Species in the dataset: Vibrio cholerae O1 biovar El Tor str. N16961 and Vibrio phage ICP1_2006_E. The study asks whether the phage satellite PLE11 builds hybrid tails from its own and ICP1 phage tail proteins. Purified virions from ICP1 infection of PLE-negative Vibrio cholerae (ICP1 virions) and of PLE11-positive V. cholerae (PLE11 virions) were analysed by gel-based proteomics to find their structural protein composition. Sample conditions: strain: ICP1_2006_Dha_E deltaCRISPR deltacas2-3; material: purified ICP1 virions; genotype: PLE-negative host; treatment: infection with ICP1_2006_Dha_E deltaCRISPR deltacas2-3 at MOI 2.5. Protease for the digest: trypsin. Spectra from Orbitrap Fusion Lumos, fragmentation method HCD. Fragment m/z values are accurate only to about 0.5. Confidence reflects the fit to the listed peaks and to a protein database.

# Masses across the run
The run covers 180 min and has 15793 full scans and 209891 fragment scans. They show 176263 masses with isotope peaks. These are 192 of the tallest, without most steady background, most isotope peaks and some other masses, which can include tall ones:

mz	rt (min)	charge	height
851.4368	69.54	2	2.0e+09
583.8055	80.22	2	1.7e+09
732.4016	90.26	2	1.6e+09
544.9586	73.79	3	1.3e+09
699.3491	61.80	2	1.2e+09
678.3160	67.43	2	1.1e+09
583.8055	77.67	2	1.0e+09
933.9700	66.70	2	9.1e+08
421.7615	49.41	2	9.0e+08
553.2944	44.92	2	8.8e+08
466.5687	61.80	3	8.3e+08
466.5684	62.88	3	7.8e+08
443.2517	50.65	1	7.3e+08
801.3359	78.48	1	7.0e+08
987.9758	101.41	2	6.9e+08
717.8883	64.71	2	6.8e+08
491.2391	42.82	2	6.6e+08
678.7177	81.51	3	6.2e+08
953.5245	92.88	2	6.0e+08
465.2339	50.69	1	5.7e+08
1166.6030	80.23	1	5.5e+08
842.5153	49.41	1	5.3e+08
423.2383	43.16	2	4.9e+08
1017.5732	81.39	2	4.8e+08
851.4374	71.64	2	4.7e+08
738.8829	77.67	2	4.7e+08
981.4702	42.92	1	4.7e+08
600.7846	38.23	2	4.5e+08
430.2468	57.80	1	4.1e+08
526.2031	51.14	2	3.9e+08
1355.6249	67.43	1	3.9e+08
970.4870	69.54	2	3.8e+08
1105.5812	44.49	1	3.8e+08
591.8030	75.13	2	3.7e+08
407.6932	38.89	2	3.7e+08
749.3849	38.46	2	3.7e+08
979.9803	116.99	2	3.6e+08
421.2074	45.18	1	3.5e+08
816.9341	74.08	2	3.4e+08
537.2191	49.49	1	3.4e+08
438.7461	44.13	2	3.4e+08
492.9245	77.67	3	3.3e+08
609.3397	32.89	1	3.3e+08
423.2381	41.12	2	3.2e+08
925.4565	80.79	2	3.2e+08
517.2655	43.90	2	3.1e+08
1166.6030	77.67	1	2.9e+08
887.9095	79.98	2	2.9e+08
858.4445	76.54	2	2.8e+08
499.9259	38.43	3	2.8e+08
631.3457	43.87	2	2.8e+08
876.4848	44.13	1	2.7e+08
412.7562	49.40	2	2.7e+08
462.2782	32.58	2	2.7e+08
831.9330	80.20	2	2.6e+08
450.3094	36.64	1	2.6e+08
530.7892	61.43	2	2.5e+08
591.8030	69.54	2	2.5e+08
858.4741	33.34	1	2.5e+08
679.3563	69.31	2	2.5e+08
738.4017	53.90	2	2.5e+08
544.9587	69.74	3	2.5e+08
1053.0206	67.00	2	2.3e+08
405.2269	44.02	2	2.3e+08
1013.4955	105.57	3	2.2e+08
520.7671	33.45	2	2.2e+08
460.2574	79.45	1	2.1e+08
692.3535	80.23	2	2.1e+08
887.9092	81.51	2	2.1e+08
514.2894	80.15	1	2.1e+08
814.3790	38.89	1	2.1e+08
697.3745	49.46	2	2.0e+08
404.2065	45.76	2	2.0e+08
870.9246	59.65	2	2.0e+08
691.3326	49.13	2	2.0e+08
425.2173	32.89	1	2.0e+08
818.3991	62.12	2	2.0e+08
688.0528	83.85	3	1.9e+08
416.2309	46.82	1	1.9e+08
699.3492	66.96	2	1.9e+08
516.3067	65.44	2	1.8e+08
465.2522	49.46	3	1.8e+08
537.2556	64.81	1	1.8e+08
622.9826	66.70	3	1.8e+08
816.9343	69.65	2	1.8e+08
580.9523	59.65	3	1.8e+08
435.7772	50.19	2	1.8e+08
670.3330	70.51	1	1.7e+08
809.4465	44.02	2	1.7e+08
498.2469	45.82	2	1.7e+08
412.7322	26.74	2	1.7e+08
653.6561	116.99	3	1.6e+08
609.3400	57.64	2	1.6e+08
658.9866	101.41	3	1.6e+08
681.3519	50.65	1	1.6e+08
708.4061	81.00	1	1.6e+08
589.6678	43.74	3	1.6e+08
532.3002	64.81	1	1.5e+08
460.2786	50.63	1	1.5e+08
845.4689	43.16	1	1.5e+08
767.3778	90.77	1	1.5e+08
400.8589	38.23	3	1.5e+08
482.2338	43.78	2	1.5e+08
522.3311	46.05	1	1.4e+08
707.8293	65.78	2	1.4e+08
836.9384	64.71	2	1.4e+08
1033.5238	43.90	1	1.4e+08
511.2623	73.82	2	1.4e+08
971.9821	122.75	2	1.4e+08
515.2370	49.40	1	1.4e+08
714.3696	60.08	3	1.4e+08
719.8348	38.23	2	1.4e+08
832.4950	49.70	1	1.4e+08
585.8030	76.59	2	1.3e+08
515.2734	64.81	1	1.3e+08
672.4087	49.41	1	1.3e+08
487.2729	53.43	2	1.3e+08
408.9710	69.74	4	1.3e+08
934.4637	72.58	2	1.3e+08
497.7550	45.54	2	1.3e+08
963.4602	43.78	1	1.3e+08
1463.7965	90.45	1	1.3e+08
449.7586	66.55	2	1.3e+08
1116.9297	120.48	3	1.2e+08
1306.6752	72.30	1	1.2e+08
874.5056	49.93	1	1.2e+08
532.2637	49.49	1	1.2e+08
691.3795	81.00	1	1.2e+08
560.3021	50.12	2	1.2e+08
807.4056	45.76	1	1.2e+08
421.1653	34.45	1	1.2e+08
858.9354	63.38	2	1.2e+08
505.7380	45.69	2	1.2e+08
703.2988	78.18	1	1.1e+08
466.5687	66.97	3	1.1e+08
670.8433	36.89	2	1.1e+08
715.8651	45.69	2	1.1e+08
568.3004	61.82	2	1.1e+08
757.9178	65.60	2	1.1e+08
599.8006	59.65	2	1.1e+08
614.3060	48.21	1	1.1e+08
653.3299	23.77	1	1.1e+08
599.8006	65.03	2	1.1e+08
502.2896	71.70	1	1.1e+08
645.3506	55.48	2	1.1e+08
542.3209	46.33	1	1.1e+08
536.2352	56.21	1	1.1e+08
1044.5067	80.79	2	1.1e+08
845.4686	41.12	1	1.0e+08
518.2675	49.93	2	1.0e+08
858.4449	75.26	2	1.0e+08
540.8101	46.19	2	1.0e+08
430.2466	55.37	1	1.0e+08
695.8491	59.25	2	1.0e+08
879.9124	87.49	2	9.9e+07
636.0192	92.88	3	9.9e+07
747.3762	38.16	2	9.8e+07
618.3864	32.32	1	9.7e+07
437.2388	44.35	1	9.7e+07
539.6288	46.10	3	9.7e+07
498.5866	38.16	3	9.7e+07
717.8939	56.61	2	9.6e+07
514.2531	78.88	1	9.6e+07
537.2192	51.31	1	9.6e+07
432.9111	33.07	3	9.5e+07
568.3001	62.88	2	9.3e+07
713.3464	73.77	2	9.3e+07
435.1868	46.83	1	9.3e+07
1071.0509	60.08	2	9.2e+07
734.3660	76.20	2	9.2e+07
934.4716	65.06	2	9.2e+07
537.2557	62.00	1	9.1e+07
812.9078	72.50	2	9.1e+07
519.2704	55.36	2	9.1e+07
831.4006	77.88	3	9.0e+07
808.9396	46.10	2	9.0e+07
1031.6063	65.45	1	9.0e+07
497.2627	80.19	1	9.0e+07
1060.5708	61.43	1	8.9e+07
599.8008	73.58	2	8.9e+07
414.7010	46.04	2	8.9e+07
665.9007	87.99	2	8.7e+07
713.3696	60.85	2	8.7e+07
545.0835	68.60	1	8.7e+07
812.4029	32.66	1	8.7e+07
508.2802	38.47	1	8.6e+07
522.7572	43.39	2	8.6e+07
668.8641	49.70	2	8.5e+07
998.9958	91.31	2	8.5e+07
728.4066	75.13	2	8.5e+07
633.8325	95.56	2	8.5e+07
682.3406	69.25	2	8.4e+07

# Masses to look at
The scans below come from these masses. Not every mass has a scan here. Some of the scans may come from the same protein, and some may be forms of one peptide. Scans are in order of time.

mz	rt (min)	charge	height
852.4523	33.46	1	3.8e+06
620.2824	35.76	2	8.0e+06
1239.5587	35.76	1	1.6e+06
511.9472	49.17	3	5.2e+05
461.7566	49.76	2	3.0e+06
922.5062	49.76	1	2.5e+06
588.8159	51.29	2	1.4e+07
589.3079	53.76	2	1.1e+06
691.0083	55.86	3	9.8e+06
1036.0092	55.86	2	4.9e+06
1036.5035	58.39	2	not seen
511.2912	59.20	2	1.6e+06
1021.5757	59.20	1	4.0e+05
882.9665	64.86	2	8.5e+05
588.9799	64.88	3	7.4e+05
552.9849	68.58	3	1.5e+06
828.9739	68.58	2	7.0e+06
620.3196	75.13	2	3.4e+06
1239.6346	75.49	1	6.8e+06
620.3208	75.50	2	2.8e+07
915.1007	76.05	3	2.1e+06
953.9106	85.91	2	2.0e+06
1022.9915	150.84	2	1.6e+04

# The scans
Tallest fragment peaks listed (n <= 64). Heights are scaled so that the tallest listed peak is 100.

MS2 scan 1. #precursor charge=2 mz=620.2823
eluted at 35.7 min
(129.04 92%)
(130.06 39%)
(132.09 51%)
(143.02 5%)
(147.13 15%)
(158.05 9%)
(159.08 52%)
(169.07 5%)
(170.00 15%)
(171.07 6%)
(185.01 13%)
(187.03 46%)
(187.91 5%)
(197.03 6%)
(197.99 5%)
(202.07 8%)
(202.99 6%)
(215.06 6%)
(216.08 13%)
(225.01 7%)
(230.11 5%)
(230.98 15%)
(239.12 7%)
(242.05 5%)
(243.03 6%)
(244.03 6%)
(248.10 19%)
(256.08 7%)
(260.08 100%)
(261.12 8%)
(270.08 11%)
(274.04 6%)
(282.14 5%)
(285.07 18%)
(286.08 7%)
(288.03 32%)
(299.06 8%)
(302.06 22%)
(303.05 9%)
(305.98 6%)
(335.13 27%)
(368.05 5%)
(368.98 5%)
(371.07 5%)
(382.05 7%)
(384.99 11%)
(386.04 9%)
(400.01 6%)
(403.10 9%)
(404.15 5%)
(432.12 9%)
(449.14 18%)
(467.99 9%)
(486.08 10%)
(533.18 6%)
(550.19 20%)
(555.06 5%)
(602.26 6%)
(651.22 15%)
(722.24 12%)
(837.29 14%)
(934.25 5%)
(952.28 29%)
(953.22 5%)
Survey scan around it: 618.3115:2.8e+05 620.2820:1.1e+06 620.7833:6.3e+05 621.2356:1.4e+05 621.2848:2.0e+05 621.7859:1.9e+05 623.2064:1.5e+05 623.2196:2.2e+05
Ranked matches:
#1 TWDDATTNSTK, probability 99%
Source protein: Uncharacterized protein ORF86 (ORF86, F1D1A8, Vibrio phage ICP1)
Matched peaks:
129.04 y1-H2O
147.13 y1
159.08 immonium W
230.11 y2-H2O
230.98 y2-NH3
248.10 y2
260.08 a2
270.08 b2-H2O
288.03 b2
335.13 y3
384.99 b3-H2O
403.10 b3
432.12 y4-NH3
449.14 y4
533.18 y5-NH3
550.19 y5
651.22 y6
722.24 y7
837.29 y8
934.25 y9-H2O
952.28 y9
953.22 y9+i

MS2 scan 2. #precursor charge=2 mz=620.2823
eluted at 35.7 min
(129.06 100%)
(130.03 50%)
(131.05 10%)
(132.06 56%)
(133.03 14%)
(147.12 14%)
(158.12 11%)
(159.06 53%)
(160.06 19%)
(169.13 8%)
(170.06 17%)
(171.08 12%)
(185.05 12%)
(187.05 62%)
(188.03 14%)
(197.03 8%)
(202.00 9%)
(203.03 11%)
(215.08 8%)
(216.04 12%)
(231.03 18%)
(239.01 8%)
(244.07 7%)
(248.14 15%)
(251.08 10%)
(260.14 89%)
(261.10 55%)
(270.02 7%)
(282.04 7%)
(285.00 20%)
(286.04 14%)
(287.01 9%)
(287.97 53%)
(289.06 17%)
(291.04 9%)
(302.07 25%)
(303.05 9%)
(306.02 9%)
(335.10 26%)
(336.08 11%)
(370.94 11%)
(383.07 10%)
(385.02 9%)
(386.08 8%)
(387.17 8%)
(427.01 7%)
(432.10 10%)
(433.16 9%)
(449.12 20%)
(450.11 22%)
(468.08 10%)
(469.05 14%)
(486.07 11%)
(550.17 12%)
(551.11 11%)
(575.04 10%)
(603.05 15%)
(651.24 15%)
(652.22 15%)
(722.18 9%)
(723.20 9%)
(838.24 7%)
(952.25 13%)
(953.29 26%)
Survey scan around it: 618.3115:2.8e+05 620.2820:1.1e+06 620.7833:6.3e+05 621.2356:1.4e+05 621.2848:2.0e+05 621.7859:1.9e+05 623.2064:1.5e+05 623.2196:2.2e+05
The same precursor as scan 1 and at about the same time. Recurring here: scan 1's y1, y2, y3, y4, y5, y6, y7 and y9.
Ranked matches:
#1 TWDDATTNSTK, probability 98%
Source protein: Uncharacterized protein ORF86 (ORF86, F1D1A8, Vibrio phage ICP1)
Matched peaks:
129.06 y1-H2O
147.12 y1
159.06 immonium W
231.03 y2-NH3
248.14 y2
260.14 a2
270.02 b2-H2O
287.97 b2
335.10 y3
385.02 b3-H2O
432.10 y4-NH3
449.12 y4
550.17 y5
651.24 y6
722.18 y7
952.25 y9

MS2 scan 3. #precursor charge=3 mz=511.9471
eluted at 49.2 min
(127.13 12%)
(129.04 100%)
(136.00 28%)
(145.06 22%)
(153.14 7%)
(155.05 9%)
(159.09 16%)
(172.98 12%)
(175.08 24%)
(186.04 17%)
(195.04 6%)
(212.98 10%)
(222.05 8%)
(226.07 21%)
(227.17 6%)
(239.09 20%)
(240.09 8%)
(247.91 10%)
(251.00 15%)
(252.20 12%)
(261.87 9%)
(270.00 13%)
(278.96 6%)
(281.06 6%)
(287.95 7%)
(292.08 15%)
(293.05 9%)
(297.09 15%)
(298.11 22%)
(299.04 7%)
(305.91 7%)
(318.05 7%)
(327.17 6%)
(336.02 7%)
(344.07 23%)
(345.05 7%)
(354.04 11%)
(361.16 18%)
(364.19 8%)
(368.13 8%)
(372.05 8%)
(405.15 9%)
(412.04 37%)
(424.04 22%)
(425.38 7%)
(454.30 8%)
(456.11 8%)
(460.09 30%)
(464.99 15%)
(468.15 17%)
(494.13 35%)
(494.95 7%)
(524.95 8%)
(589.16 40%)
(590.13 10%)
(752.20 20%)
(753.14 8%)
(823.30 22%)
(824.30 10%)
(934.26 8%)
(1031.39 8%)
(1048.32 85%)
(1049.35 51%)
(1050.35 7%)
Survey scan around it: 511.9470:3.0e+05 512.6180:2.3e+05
Ranked matches:
#1 ATGKKPQAYEVWR, probability 99%
Source protein: Uncharacterized protein ORF86 (ORF86, F1D1A8, Vibrio phage ICP1)
Matched peaks:
136.00 immonium Y
145.06 a2
155.05 b2-H2O
159.09 immonium W
172.98 b2
175.08 y1
292.08 b6^2
344.07 y2-NH3
361.16 y2
412.04 y6^2
460.09 y3
468.15 b5-H2O
524.95 y8^2
589.16 y4
590.13 y4+i
752.20 y5
753.14 y5+i
823.30 y6
824.30 y6+i
1031.39 y8-NH3
1048.32 y8
1049.35 y8+i

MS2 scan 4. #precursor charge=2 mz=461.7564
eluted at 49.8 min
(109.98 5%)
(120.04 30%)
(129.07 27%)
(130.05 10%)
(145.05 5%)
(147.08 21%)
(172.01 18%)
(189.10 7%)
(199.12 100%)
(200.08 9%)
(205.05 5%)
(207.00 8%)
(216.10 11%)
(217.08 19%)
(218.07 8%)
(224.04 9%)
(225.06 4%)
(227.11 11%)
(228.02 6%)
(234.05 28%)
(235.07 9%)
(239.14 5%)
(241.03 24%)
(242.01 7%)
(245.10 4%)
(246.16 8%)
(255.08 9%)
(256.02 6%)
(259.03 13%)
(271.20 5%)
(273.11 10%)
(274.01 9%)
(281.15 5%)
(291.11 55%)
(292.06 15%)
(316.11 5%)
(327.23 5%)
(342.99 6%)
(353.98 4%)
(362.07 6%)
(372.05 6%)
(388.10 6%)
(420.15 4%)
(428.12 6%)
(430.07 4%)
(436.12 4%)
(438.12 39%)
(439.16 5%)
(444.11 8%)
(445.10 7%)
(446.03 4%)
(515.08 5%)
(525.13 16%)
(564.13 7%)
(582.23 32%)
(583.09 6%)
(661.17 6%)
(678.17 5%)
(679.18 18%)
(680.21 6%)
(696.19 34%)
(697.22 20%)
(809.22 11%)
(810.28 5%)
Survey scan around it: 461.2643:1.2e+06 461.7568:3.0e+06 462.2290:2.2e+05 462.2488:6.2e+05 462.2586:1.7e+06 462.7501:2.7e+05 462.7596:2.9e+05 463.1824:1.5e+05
Ranked matches:
#1 LLNGSFGSK, probability 99%
Source protein: Flagellin B (flaB, P0C6C4, Vibrio cholerae)
Matched peaks:
120.04 immonium F
129.07 y1-H2O
147.08 y1
199.12 a2
216.10 y2-H2O
217.08 y2-NH3
227.11 b2
234.05 y2
273.11 y3-H2O
291.11 y3
420.15 y4-H2O
438.12 y4
439.16 y4+i
525.13 y5
564.13 y6-H2O
582.23 y6
583.09 y6+i
678.17 y7-H2O
679.18 y7-NH3
680.21 y7-NH3+i
696.19 y7
809.22 y8
810.28 y8+i

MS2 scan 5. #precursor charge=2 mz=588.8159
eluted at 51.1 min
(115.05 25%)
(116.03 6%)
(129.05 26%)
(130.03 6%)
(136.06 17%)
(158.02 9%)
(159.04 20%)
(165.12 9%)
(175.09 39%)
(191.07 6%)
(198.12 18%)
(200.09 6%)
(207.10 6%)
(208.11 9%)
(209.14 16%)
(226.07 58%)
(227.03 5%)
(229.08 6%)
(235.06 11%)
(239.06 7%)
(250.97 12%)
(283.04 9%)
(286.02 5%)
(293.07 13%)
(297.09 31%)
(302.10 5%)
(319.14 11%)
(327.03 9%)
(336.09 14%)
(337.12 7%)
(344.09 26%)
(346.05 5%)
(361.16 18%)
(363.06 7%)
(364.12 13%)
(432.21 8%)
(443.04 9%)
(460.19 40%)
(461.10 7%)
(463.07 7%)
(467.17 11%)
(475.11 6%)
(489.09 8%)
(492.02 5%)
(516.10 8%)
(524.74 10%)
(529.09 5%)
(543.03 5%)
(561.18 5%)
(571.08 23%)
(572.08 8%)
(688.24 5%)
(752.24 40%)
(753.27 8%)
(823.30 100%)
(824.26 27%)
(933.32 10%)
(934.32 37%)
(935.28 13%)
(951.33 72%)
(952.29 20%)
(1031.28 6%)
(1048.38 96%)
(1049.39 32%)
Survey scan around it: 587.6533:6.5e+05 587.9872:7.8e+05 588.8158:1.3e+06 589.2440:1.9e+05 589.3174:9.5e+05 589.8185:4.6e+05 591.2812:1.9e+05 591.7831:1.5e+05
Against scan 3, the neutral mass is about 357.20 Da lighter. Shared peaks include scan 3's y1, y2, y3, y5, y6, y8 and y8^2.
Ranked matches:
#1 KPQAYEVWR, probability 99%
Source protein: Uncharacterized protein ORF86 (ORF86, F1D1A8, Vibrio phage ICP1)
Matched peaks:
136.06 immonium Y
158.02 y1-NH3
159.04 immonium W
175.09 y1
198.12 a2
208.11 b2-H2O
209.14 b2-NH3
226.07 b2
336.09 b3-H2O
344.09 y2-NH3
361.16 y2
460.19 y3
461.10 y3+i
467.17 y7-H2O^2
524.74 y8^2
752.24 y5
753.27 y5+i
823.30 y6
824.26 y6+i
933.32 y7-H2O
934.32 y7-NH3
935.28 y7-NH3+i
951.33 y7
952.29 y7+i
1048.38 y8
1049.39 y8+i

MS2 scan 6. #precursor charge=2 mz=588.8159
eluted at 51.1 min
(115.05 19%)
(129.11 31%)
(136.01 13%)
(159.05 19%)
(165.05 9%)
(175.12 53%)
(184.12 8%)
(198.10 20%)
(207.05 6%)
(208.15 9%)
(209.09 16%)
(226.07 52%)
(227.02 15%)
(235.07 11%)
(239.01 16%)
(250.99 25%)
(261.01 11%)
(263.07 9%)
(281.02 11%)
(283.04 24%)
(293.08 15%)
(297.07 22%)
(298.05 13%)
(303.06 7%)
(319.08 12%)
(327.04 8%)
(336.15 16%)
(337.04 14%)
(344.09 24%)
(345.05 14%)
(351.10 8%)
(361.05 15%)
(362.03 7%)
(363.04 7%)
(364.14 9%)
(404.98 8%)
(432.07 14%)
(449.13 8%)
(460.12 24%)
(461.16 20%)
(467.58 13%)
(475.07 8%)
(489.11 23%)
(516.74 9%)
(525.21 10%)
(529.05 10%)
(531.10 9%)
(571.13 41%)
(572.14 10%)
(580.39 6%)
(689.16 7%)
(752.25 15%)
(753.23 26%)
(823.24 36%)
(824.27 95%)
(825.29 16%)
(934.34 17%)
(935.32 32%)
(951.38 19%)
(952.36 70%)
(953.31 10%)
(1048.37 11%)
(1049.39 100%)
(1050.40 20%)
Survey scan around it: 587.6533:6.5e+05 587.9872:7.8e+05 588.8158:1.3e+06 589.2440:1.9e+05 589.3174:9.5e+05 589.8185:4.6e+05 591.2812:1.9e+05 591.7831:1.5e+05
The same precursor as scan 5 and at about the same time. Shared peaks include scan 5's b2, y1, y2, y3, y5, y6, y7 and y8.
Ranked matches:
#1 KPQAYEVWR, probability 99%
Source protein: Uncharacterized protein ORF86 (ORF86, F1D1A8, Vibrio phage ICP1)
Matched peaks:
136.01 immonium Y
159.05 immonium W
175.12 y1
198.10 a2
208.15 b2-H2O
209.09 b2-NH3
226.07 b2
336.15 b3-H2O
344.09 y2-NH3
361.05 y2
460.12 y3
571.13 b5-NH3 or y4-H2O
689.16 a6
752.25 y5
823.24 y6
934.34 y7-NH3
951.38 y7
1048.37 y8

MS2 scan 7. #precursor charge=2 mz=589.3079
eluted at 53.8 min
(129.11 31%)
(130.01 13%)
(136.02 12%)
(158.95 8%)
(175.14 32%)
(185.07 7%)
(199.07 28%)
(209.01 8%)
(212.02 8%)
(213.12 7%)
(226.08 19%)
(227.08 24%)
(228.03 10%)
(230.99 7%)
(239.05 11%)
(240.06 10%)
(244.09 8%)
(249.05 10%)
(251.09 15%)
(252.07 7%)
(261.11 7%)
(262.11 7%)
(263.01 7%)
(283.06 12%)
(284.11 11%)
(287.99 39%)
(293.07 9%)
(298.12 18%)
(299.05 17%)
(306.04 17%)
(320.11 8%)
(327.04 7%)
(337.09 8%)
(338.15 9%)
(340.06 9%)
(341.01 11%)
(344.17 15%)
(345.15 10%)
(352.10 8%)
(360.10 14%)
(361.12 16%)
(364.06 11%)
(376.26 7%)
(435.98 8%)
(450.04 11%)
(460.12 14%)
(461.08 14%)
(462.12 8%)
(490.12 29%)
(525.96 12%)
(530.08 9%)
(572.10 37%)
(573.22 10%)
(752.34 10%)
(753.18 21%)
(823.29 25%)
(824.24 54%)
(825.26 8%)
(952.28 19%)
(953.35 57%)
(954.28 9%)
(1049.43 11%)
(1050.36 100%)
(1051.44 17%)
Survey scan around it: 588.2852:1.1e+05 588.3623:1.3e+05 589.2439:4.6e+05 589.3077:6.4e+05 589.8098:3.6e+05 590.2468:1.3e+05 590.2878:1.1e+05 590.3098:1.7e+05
Relative to scan 5, this peptide measures about 0.98 Da heavier. The peaks in common include scan 5's b2, y1, y2, y3, y5 and y6.
Ranked matches:
#1 KPQ[Deamidated]AYEVWR, probability 85%
Source protein: Uncharacterized protein ORF86 (ORF86, F1D1A8, Vibrio phage ICP1)
Matched peaks:
136.02 immonium Y
158.95 immonium W
175.14 y1
209.01 b2-NH3
226.08 b2
327.04 a3
337.09 b3-H2O
338.15 b3-NH3
361.12 y2
460.12 y3
572.10 b5-NH3 or y4-NH3
752.34 y5
823.29 y6
952.28 y7
1049.43 y8

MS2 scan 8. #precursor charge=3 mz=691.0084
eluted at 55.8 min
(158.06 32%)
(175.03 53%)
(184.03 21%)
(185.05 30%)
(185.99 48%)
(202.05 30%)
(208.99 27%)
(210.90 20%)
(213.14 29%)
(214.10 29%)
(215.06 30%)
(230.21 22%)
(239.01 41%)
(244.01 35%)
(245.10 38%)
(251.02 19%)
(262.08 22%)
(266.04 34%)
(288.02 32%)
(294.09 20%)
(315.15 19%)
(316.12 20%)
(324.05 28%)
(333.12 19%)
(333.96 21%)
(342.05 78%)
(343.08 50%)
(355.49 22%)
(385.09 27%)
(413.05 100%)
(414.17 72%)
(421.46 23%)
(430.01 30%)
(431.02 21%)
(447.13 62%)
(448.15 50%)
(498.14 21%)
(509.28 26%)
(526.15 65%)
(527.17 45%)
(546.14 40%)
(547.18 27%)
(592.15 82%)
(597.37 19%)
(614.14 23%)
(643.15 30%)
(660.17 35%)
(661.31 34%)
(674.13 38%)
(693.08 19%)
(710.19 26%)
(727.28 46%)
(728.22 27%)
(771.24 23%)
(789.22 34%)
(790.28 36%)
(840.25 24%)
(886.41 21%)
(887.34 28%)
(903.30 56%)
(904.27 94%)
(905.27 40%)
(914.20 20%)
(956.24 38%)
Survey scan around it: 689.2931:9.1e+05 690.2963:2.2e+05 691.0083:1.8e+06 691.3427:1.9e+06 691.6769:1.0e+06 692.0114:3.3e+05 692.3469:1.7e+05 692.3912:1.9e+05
Ranked matches:
#1 FGHAISNLDNVNENVNASR, probability 99%
Source protein: Flagellin B (flaB, P0C6C4, Vibrio cholerae)
Matched peaks:
175.03 y1
262.08 y2
324.05 b3-H2O
333.12 y3
342.05 b3
385.09 a4
413.05 b4
447.13 y4
498.14 a5
526.15 b5
546.14 y5
660.17 y6
710.19 b7-NH3
727.28 b7
728.22 b7+i
771.24 y7-H2O
789.22 y7
840.25 b8
903.30 y8

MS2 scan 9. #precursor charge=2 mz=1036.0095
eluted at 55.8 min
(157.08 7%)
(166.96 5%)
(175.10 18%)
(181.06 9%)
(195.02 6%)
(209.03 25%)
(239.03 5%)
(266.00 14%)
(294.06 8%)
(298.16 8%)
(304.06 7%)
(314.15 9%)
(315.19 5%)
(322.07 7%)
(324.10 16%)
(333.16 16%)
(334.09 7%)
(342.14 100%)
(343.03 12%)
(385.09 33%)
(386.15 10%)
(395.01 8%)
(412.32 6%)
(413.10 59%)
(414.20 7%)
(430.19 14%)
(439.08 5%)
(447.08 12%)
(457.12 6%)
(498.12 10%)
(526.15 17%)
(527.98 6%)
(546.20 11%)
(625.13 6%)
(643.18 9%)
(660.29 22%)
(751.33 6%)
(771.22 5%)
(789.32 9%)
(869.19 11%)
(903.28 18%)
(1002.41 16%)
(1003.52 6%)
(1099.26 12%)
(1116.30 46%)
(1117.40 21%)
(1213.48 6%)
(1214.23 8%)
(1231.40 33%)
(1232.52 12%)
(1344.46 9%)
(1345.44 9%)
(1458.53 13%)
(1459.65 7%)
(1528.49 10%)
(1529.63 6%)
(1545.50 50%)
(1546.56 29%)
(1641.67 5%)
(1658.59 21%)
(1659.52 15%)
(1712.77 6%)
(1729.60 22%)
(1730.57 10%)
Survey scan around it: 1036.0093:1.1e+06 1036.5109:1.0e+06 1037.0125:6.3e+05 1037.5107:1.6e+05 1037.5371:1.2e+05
Same neutral mass as scan 8, in a different charge state and at about the same time. Shared peaks include scan 8's b5, y1, y3, y4, y5, y6, y7 and y8.
Ranked matches:
#1 FGHAISNLDNVNENVNASR, probability 99%
Source protein: Flagellin B (flaB, P0C6C4, Vibrio cholerae)
Matched peaks:
157.08 y1-H2O
175.10 y1
314.15 a3
324.10 b3-H2O
333.16 y3
342.14 b3
385.09 a4
395.01 b4-H2O
413.10 b4
414.20 b4+i
430.19 y4-NH3
447.08 y4
498.12 a5
526.15 b5
527.98 y5-H2O
546.20 y5
643.18 y6-NH3
660.29 y6
771.22 y7-H2O
789.32 y7
903.28 y8
1002.41 y9
1003.52 y9+i
1099.26 y10-NH3
1116.30 y10
1117.40 y10+i
1213.48 y11-H2O
1231.40 y11
1232.52 y11+i
1344.46 y12
1345.44 y12+i
1458.53 y13
1459.65 y13+i
1528.49 y14-NH3
1529.63 y14-NH3+i
1545.50 y14
1546.56 y14+i
1641.67 y15-NH3
1658.59 y15
1659.52 y15+i
1712.77 y16-NH3
1729.60 y16
1730.57 y16+i

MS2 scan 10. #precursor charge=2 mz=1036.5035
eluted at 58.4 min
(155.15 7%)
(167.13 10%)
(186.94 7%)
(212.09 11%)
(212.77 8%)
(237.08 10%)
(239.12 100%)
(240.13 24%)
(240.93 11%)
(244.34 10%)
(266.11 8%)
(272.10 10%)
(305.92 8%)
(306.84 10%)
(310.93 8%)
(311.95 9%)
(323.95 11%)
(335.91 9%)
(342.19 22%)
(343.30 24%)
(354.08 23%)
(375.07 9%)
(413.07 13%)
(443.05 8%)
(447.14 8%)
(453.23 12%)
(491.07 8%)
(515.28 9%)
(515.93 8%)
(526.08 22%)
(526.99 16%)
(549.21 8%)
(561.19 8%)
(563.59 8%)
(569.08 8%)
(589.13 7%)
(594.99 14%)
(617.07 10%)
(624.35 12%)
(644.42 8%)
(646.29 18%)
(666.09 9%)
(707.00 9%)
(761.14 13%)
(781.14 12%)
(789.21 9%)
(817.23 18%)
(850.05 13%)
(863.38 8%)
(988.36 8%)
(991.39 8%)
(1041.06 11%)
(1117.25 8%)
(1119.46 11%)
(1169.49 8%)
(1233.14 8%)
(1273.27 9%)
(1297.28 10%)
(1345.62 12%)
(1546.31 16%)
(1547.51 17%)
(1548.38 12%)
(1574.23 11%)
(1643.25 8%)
Against scan 9, the neutral mass is about 0.99 Da heavier. The peaks in common include scan 9's b3, b4, b5, y4 and y7.
Ranked matches:
#1 FGHAISNLDN[Deamidated]VNENVNASR, probability 60%
#2 FGHAISNLDNVN[Deamidated]ENVNASR, probability 30%
Too few site-determining ions to place the modification firmly.
Source protein: Flagellin B (flaB, P0C6C4, Vibrio cholerae)
Matched peaks (best match):
186.94 b2-H2O
323.95 b3-H2O
342.19 b3
413.07 b4
447.14 y4
526.08 b5
617.07 y11^2
707.00 b13^2
789.21 y7
1117.25 y10
1169.49 b11
1345.62 y12

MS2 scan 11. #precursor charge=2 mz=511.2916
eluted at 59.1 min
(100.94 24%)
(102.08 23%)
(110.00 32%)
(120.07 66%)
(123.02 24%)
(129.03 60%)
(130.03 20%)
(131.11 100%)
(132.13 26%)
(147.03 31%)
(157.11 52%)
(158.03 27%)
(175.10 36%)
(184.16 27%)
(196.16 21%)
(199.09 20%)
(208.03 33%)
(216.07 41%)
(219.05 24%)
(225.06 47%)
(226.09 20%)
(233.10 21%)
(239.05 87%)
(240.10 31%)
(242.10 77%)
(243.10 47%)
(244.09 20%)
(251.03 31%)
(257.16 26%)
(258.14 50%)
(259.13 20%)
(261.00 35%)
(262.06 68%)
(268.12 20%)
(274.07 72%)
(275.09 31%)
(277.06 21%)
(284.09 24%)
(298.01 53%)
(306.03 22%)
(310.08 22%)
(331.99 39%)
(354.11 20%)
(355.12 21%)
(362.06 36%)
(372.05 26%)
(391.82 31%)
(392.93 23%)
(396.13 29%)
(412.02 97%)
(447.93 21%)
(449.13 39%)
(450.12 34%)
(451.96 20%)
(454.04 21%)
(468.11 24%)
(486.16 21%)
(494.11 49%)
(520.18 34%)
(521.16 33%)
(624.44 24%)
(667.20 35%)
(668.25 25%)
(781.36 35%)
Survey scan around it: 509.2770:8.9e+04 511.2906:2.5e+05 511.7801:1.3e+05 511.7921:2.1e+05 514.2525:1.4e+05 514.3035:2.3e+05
Ranked matches:
#1 LQLFASSQK, probability 99%
Source protein: Flagellin B (flaB, P0C6C4, Vibrio cholerae)
Matched peaks:
120.07 immonium F
129.03 y1-H2O
147.03 y1
225.06 b2-NH3 or y4^2
242.10 b2
257.16 y2-H2O
275.09 y2
355.12 b3
362.06 y3
449.13 y4
520.18 y5
667.20 y6

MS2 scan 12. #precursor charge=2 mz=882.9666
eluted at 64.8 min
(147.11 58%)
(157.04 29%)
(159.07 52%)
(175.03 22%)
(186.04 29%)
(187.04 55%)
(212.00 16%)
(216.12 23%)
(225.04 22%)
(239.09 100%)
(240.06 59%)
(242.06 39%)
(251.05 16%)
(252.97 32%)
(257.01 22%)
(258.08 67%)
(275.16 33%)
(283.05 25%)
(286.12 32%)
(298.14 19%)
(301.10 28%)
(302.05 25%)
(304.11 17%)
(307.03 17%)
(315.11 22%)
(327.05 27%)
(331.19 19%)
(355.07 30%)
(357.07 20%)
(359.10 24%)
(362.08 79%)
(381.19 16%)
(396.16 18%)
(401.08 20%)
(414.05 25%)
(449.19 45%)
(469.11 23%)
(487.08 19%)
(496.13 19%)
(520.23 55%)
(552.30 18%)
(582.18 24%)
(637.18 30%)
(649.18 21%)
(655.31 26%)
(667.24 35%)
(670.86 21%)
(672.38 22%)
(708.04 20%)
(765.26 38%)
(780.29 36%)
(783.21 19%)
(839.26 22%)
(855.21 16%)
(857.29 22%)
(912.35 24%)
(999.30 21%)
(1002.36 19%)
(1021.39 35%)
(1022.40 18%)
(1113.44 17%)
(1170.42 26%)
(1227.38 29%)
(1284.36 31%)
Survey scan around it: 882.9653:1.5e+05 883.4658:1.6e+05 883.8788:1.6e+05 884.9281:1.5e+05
Against scan 11, this peptide measures about 743.35 Da heavier. The peaks in common include that scan's y1, y2, y3, y4, y5 and y6.
Ranked matches:
#1 ASVGEDGKLQLFASSQK, probability 99%
Source protein: Flagellin B (flaB, P0C6C4, Vibrio cholerae)
Matched peaks:
147.11 y1
159.07 b2
258.08 b3
275.16 y2
315.11 b4
362.08 y3
449.19 y4
520.23 y5
667.24 y6
780.29 y7
857.29 b9
1021.39 y9
1022.40 y9+i

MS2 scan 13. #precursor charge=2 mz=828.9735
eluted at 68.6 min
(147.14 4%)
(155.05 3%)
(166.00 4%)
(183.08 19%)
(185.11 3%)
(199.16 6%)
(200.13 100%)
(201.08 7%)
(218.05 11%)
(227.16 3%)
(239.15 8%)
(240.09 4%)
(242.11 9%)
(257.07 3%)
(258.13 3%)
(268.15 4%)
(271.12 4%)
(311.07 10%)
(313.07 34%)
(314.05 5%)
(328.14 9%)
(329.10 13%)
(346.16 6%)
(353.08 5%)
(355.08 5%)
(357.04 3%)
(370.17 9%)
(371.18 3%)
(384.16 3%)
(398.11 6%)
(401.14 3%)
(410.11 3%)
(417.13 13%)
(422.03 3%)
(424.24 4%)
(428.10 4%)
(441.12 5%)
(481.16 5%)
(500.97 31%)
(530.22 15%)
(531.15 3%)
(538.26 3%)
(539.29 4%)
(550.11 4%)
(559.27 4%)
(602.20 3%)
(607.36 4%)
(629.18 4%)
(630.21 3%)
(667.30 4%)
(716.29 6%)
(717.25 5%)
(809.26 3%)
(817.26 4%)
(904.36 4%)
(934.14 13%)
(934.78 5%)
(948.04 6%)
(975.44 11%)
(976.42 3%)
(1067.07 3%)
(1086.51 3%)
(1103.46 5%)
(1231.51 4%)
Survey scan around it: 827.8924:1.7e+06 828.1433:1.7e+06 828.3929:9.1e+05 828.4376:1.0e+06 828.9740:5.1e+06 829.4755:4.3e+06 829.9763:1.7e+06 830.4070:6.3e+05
Ranked matches:
#1 AQILQQASTSVLAQAK, probability 99%
Source protein: Flagellin B (flaB, P0C6C4, Vibrio cholerae)
Matched peaks:
147.14 y1
183.08 b2-NH3
200.13 b2 or y2-H2O
218.05 y2
313.07 b3
328.14 y3-H2O
329.10 y3-NH3
346.16 y3
398.11 a4
417.13 y4
530.22 y5
531.15 y5+i
629.18 y6
716.29 y7
904.36 y9
975.44 y10
976.42 y10+i
1086.51 y11-NH3
1103.46 y11
1231.51 y12

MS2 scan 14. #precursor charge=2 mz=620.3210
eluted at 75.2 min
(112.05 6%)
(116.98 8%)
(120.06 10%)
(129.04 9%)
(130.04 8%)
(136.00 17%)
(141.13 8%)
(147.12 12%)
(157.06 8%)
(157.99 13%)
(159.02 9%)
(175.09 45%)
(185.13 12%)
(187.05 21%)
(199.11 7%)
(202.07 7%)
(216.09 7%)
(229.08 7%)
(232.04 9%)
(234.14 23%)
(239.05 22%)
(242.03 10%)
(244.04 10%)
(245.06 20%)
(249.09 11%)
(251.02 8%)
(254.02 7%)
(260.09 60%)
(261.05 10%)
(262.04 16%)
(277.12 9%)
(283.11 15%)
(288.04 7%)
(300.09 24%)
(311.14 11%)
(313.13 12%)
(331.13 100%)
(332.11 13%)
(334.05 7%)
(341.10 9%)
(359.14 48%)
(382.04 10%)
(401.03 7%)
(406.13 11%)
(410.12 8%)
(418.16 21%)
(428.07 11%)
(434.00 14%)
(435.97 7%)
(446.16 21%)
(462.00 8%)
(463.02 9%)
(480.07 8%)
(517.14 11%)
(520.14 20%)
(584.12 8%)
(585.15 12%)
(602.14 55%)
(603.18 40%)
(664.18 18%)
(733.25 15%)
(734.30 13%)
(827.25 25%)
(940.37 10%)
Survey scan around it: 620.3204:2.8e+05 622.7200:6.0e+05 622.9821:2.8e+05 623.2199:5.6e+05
Ranked matches:
#1 ADIIYFADPSK, probability 99%
Source protein: Uncharacterized protein ORF86 (ORF86, F1D1A8, Vibrio phage ICP1)
Matched peaks:
120.06 immonium F
129.04 y1-H2O
136.00 immonium Y
147.12 y1
187.05 b2
216.09 y2-H2O
234.14 y2
300.09 b3
313.13 y3-H2O
331.13 y3
446.16 y4
517.14 y5
664.18 y6
827.25 y7
940.37 y8

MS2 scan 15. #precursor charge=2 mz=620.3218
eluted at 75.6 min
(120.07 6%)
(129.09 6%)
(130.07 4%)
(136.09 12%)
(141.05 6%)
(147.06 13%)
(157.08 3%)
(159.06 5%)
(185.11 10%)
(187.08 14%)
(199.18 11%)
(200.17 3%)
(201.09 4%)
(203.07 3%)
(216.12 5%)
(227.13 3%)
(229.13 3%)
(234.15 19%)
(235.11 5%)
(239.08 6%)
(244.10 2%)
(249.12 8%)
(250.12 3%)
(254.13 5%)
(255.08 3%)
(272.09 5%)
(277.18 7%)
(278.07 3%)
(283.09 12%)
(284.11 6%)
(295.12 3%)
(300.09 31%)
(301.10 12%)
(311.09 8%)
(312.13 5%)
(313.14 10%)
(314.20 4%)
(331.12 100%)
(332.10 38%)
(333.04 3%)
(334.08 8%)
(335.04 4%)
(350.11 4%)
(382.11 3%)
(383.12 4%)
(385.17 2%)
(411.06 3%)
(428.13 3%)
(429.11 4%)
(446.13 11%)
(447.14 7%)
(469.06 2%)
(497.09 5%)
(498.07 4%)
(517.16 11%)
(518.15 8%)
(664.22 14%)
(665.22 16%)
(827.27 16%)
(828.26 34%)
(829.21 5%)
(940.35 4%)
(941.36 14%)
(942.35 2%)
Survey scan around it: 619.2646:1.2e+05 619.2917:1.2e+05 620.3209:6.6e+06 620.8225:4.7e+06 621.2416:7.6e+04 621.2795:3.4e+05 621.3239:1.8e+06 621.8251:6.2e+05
The same precursor as scan 14 and at about the same time. The peaks in common include scan 14's y1, y2, y3, y4, y5, y6, y7 and y8.
Ranked matches:
#1 ADIIYFADPSK, probability 99%
Source protein: Uncharacterized protein ORF86 (ORF86, F1D1A8, Vibrio phage ICP1)
Matched peaks:
120.07 immonium F
129.09 y1-H2O
136.09 immonium Y
147.06 y1
159.06 a2
187.08 b2
216.12 y2-H2O
234.15 y2
272.09 a3
283.09 b3-NH3
300.09 b3
313.14 y3-H2O
331.12 y3
385.17 a4
428.13 y4-H2O
429.11 y4-NH3
446.13 y4
517.16 y5
664.22 y6
827.27 y7
940.35 y8

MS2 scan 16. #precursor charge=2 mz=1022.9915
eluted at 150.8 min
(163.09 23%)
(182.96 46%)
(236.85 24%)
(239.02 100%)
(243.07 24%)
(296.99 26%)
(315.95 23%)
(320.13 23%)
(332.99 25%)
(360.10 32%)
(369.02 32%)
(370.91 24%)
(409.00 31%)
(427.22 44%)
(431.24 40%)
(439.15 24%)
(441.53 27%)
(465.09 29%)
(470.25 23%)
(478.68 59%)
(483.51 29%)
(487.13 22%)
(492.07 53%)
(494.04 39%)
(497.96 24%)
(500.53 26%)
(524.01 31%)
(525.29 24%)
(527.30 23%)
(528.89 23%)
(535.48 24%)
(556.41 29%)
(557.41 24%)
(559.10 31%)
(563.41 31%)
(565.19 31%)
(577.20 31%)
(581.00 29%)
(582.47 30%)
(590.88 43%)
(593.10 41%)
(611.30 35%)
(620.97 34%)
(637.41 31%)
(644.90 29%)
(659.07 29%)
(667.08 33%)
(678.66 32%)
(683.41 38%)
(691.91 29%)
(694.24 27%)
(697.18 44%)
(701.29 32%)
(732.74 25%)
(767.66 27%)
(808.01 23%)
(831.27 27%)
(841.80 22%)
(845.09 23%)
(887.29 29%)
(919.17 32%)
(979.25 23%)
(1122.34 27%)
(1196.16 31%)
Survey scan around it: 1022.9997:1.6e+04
Ranked matches: unassigned

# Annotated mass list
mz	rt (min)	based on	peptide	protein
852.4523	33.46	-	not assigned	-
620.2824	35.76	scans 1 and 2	TWDDATTNSTK	ORF86
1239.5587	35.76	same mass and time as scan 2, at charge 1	TWDDATTNSTK	ORF86
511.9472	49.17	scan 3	ATGKKPQAYEVWR	ORF86
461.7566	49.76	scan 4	LLNGSFGSK	flaB
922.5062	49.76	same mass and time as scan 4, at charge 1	LLNGSFGSK	flaB
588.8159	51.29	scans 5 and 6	KPQAYEVWR	ORF86
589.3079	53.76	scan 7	KPQ[Deamidated]AYEVWR	ORF86
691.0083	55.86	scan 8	FGHAISNLDNVNENVNASR	flaB
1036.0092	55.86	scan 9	FGHAISNLDNVNENVNASR	flaB
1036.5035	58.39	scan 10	FGHAISNLDN[Deamidated]VNENVNASR (site uncertain)	flaB
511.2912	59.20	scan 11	LQLFASSQK	flaB
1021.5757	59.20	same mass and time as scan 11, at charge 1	LQLFASSQK	flaB
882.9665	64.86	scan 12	ASVGEDGKLQLFASSQK	flaB
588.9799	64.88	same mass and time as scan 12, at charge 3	ASVGEDGKLQLFASSQK	flaB
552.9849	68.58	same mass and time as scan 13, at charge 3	AQILQQASTSVLAQAK	flaB
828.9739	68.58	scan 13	AQILQQASTSVLAQAK	flaB
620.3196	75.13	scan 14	ADIIYFADPSK	ORF86
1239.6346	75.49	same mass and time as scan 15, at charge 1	ADIIYFADPSK	ORF86
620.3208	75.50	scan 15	ADIIYFADPSK	ORF86
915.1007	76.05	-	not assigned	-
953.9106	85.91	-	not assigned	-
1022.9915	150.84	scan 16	not assigned	-

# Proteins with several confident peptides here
- Scans 1, 2, 3, 5, 6, 7, 14 and 15: 4 peptides of Uncharacterized protein ORF86 (ORF86, F1D1A8, Vibrio phage ICP1). These scans cover residues 76-110 of its 139 residues.
- Scans 4, 8, 9, 10, 11, 12 and 13: 5 peptides of Flagellin B (flaB, P0C6C4, Vibrio cholerae). These scans cover residues 137-145, 234-250, 314-332 and 350-365 of its 376 residues.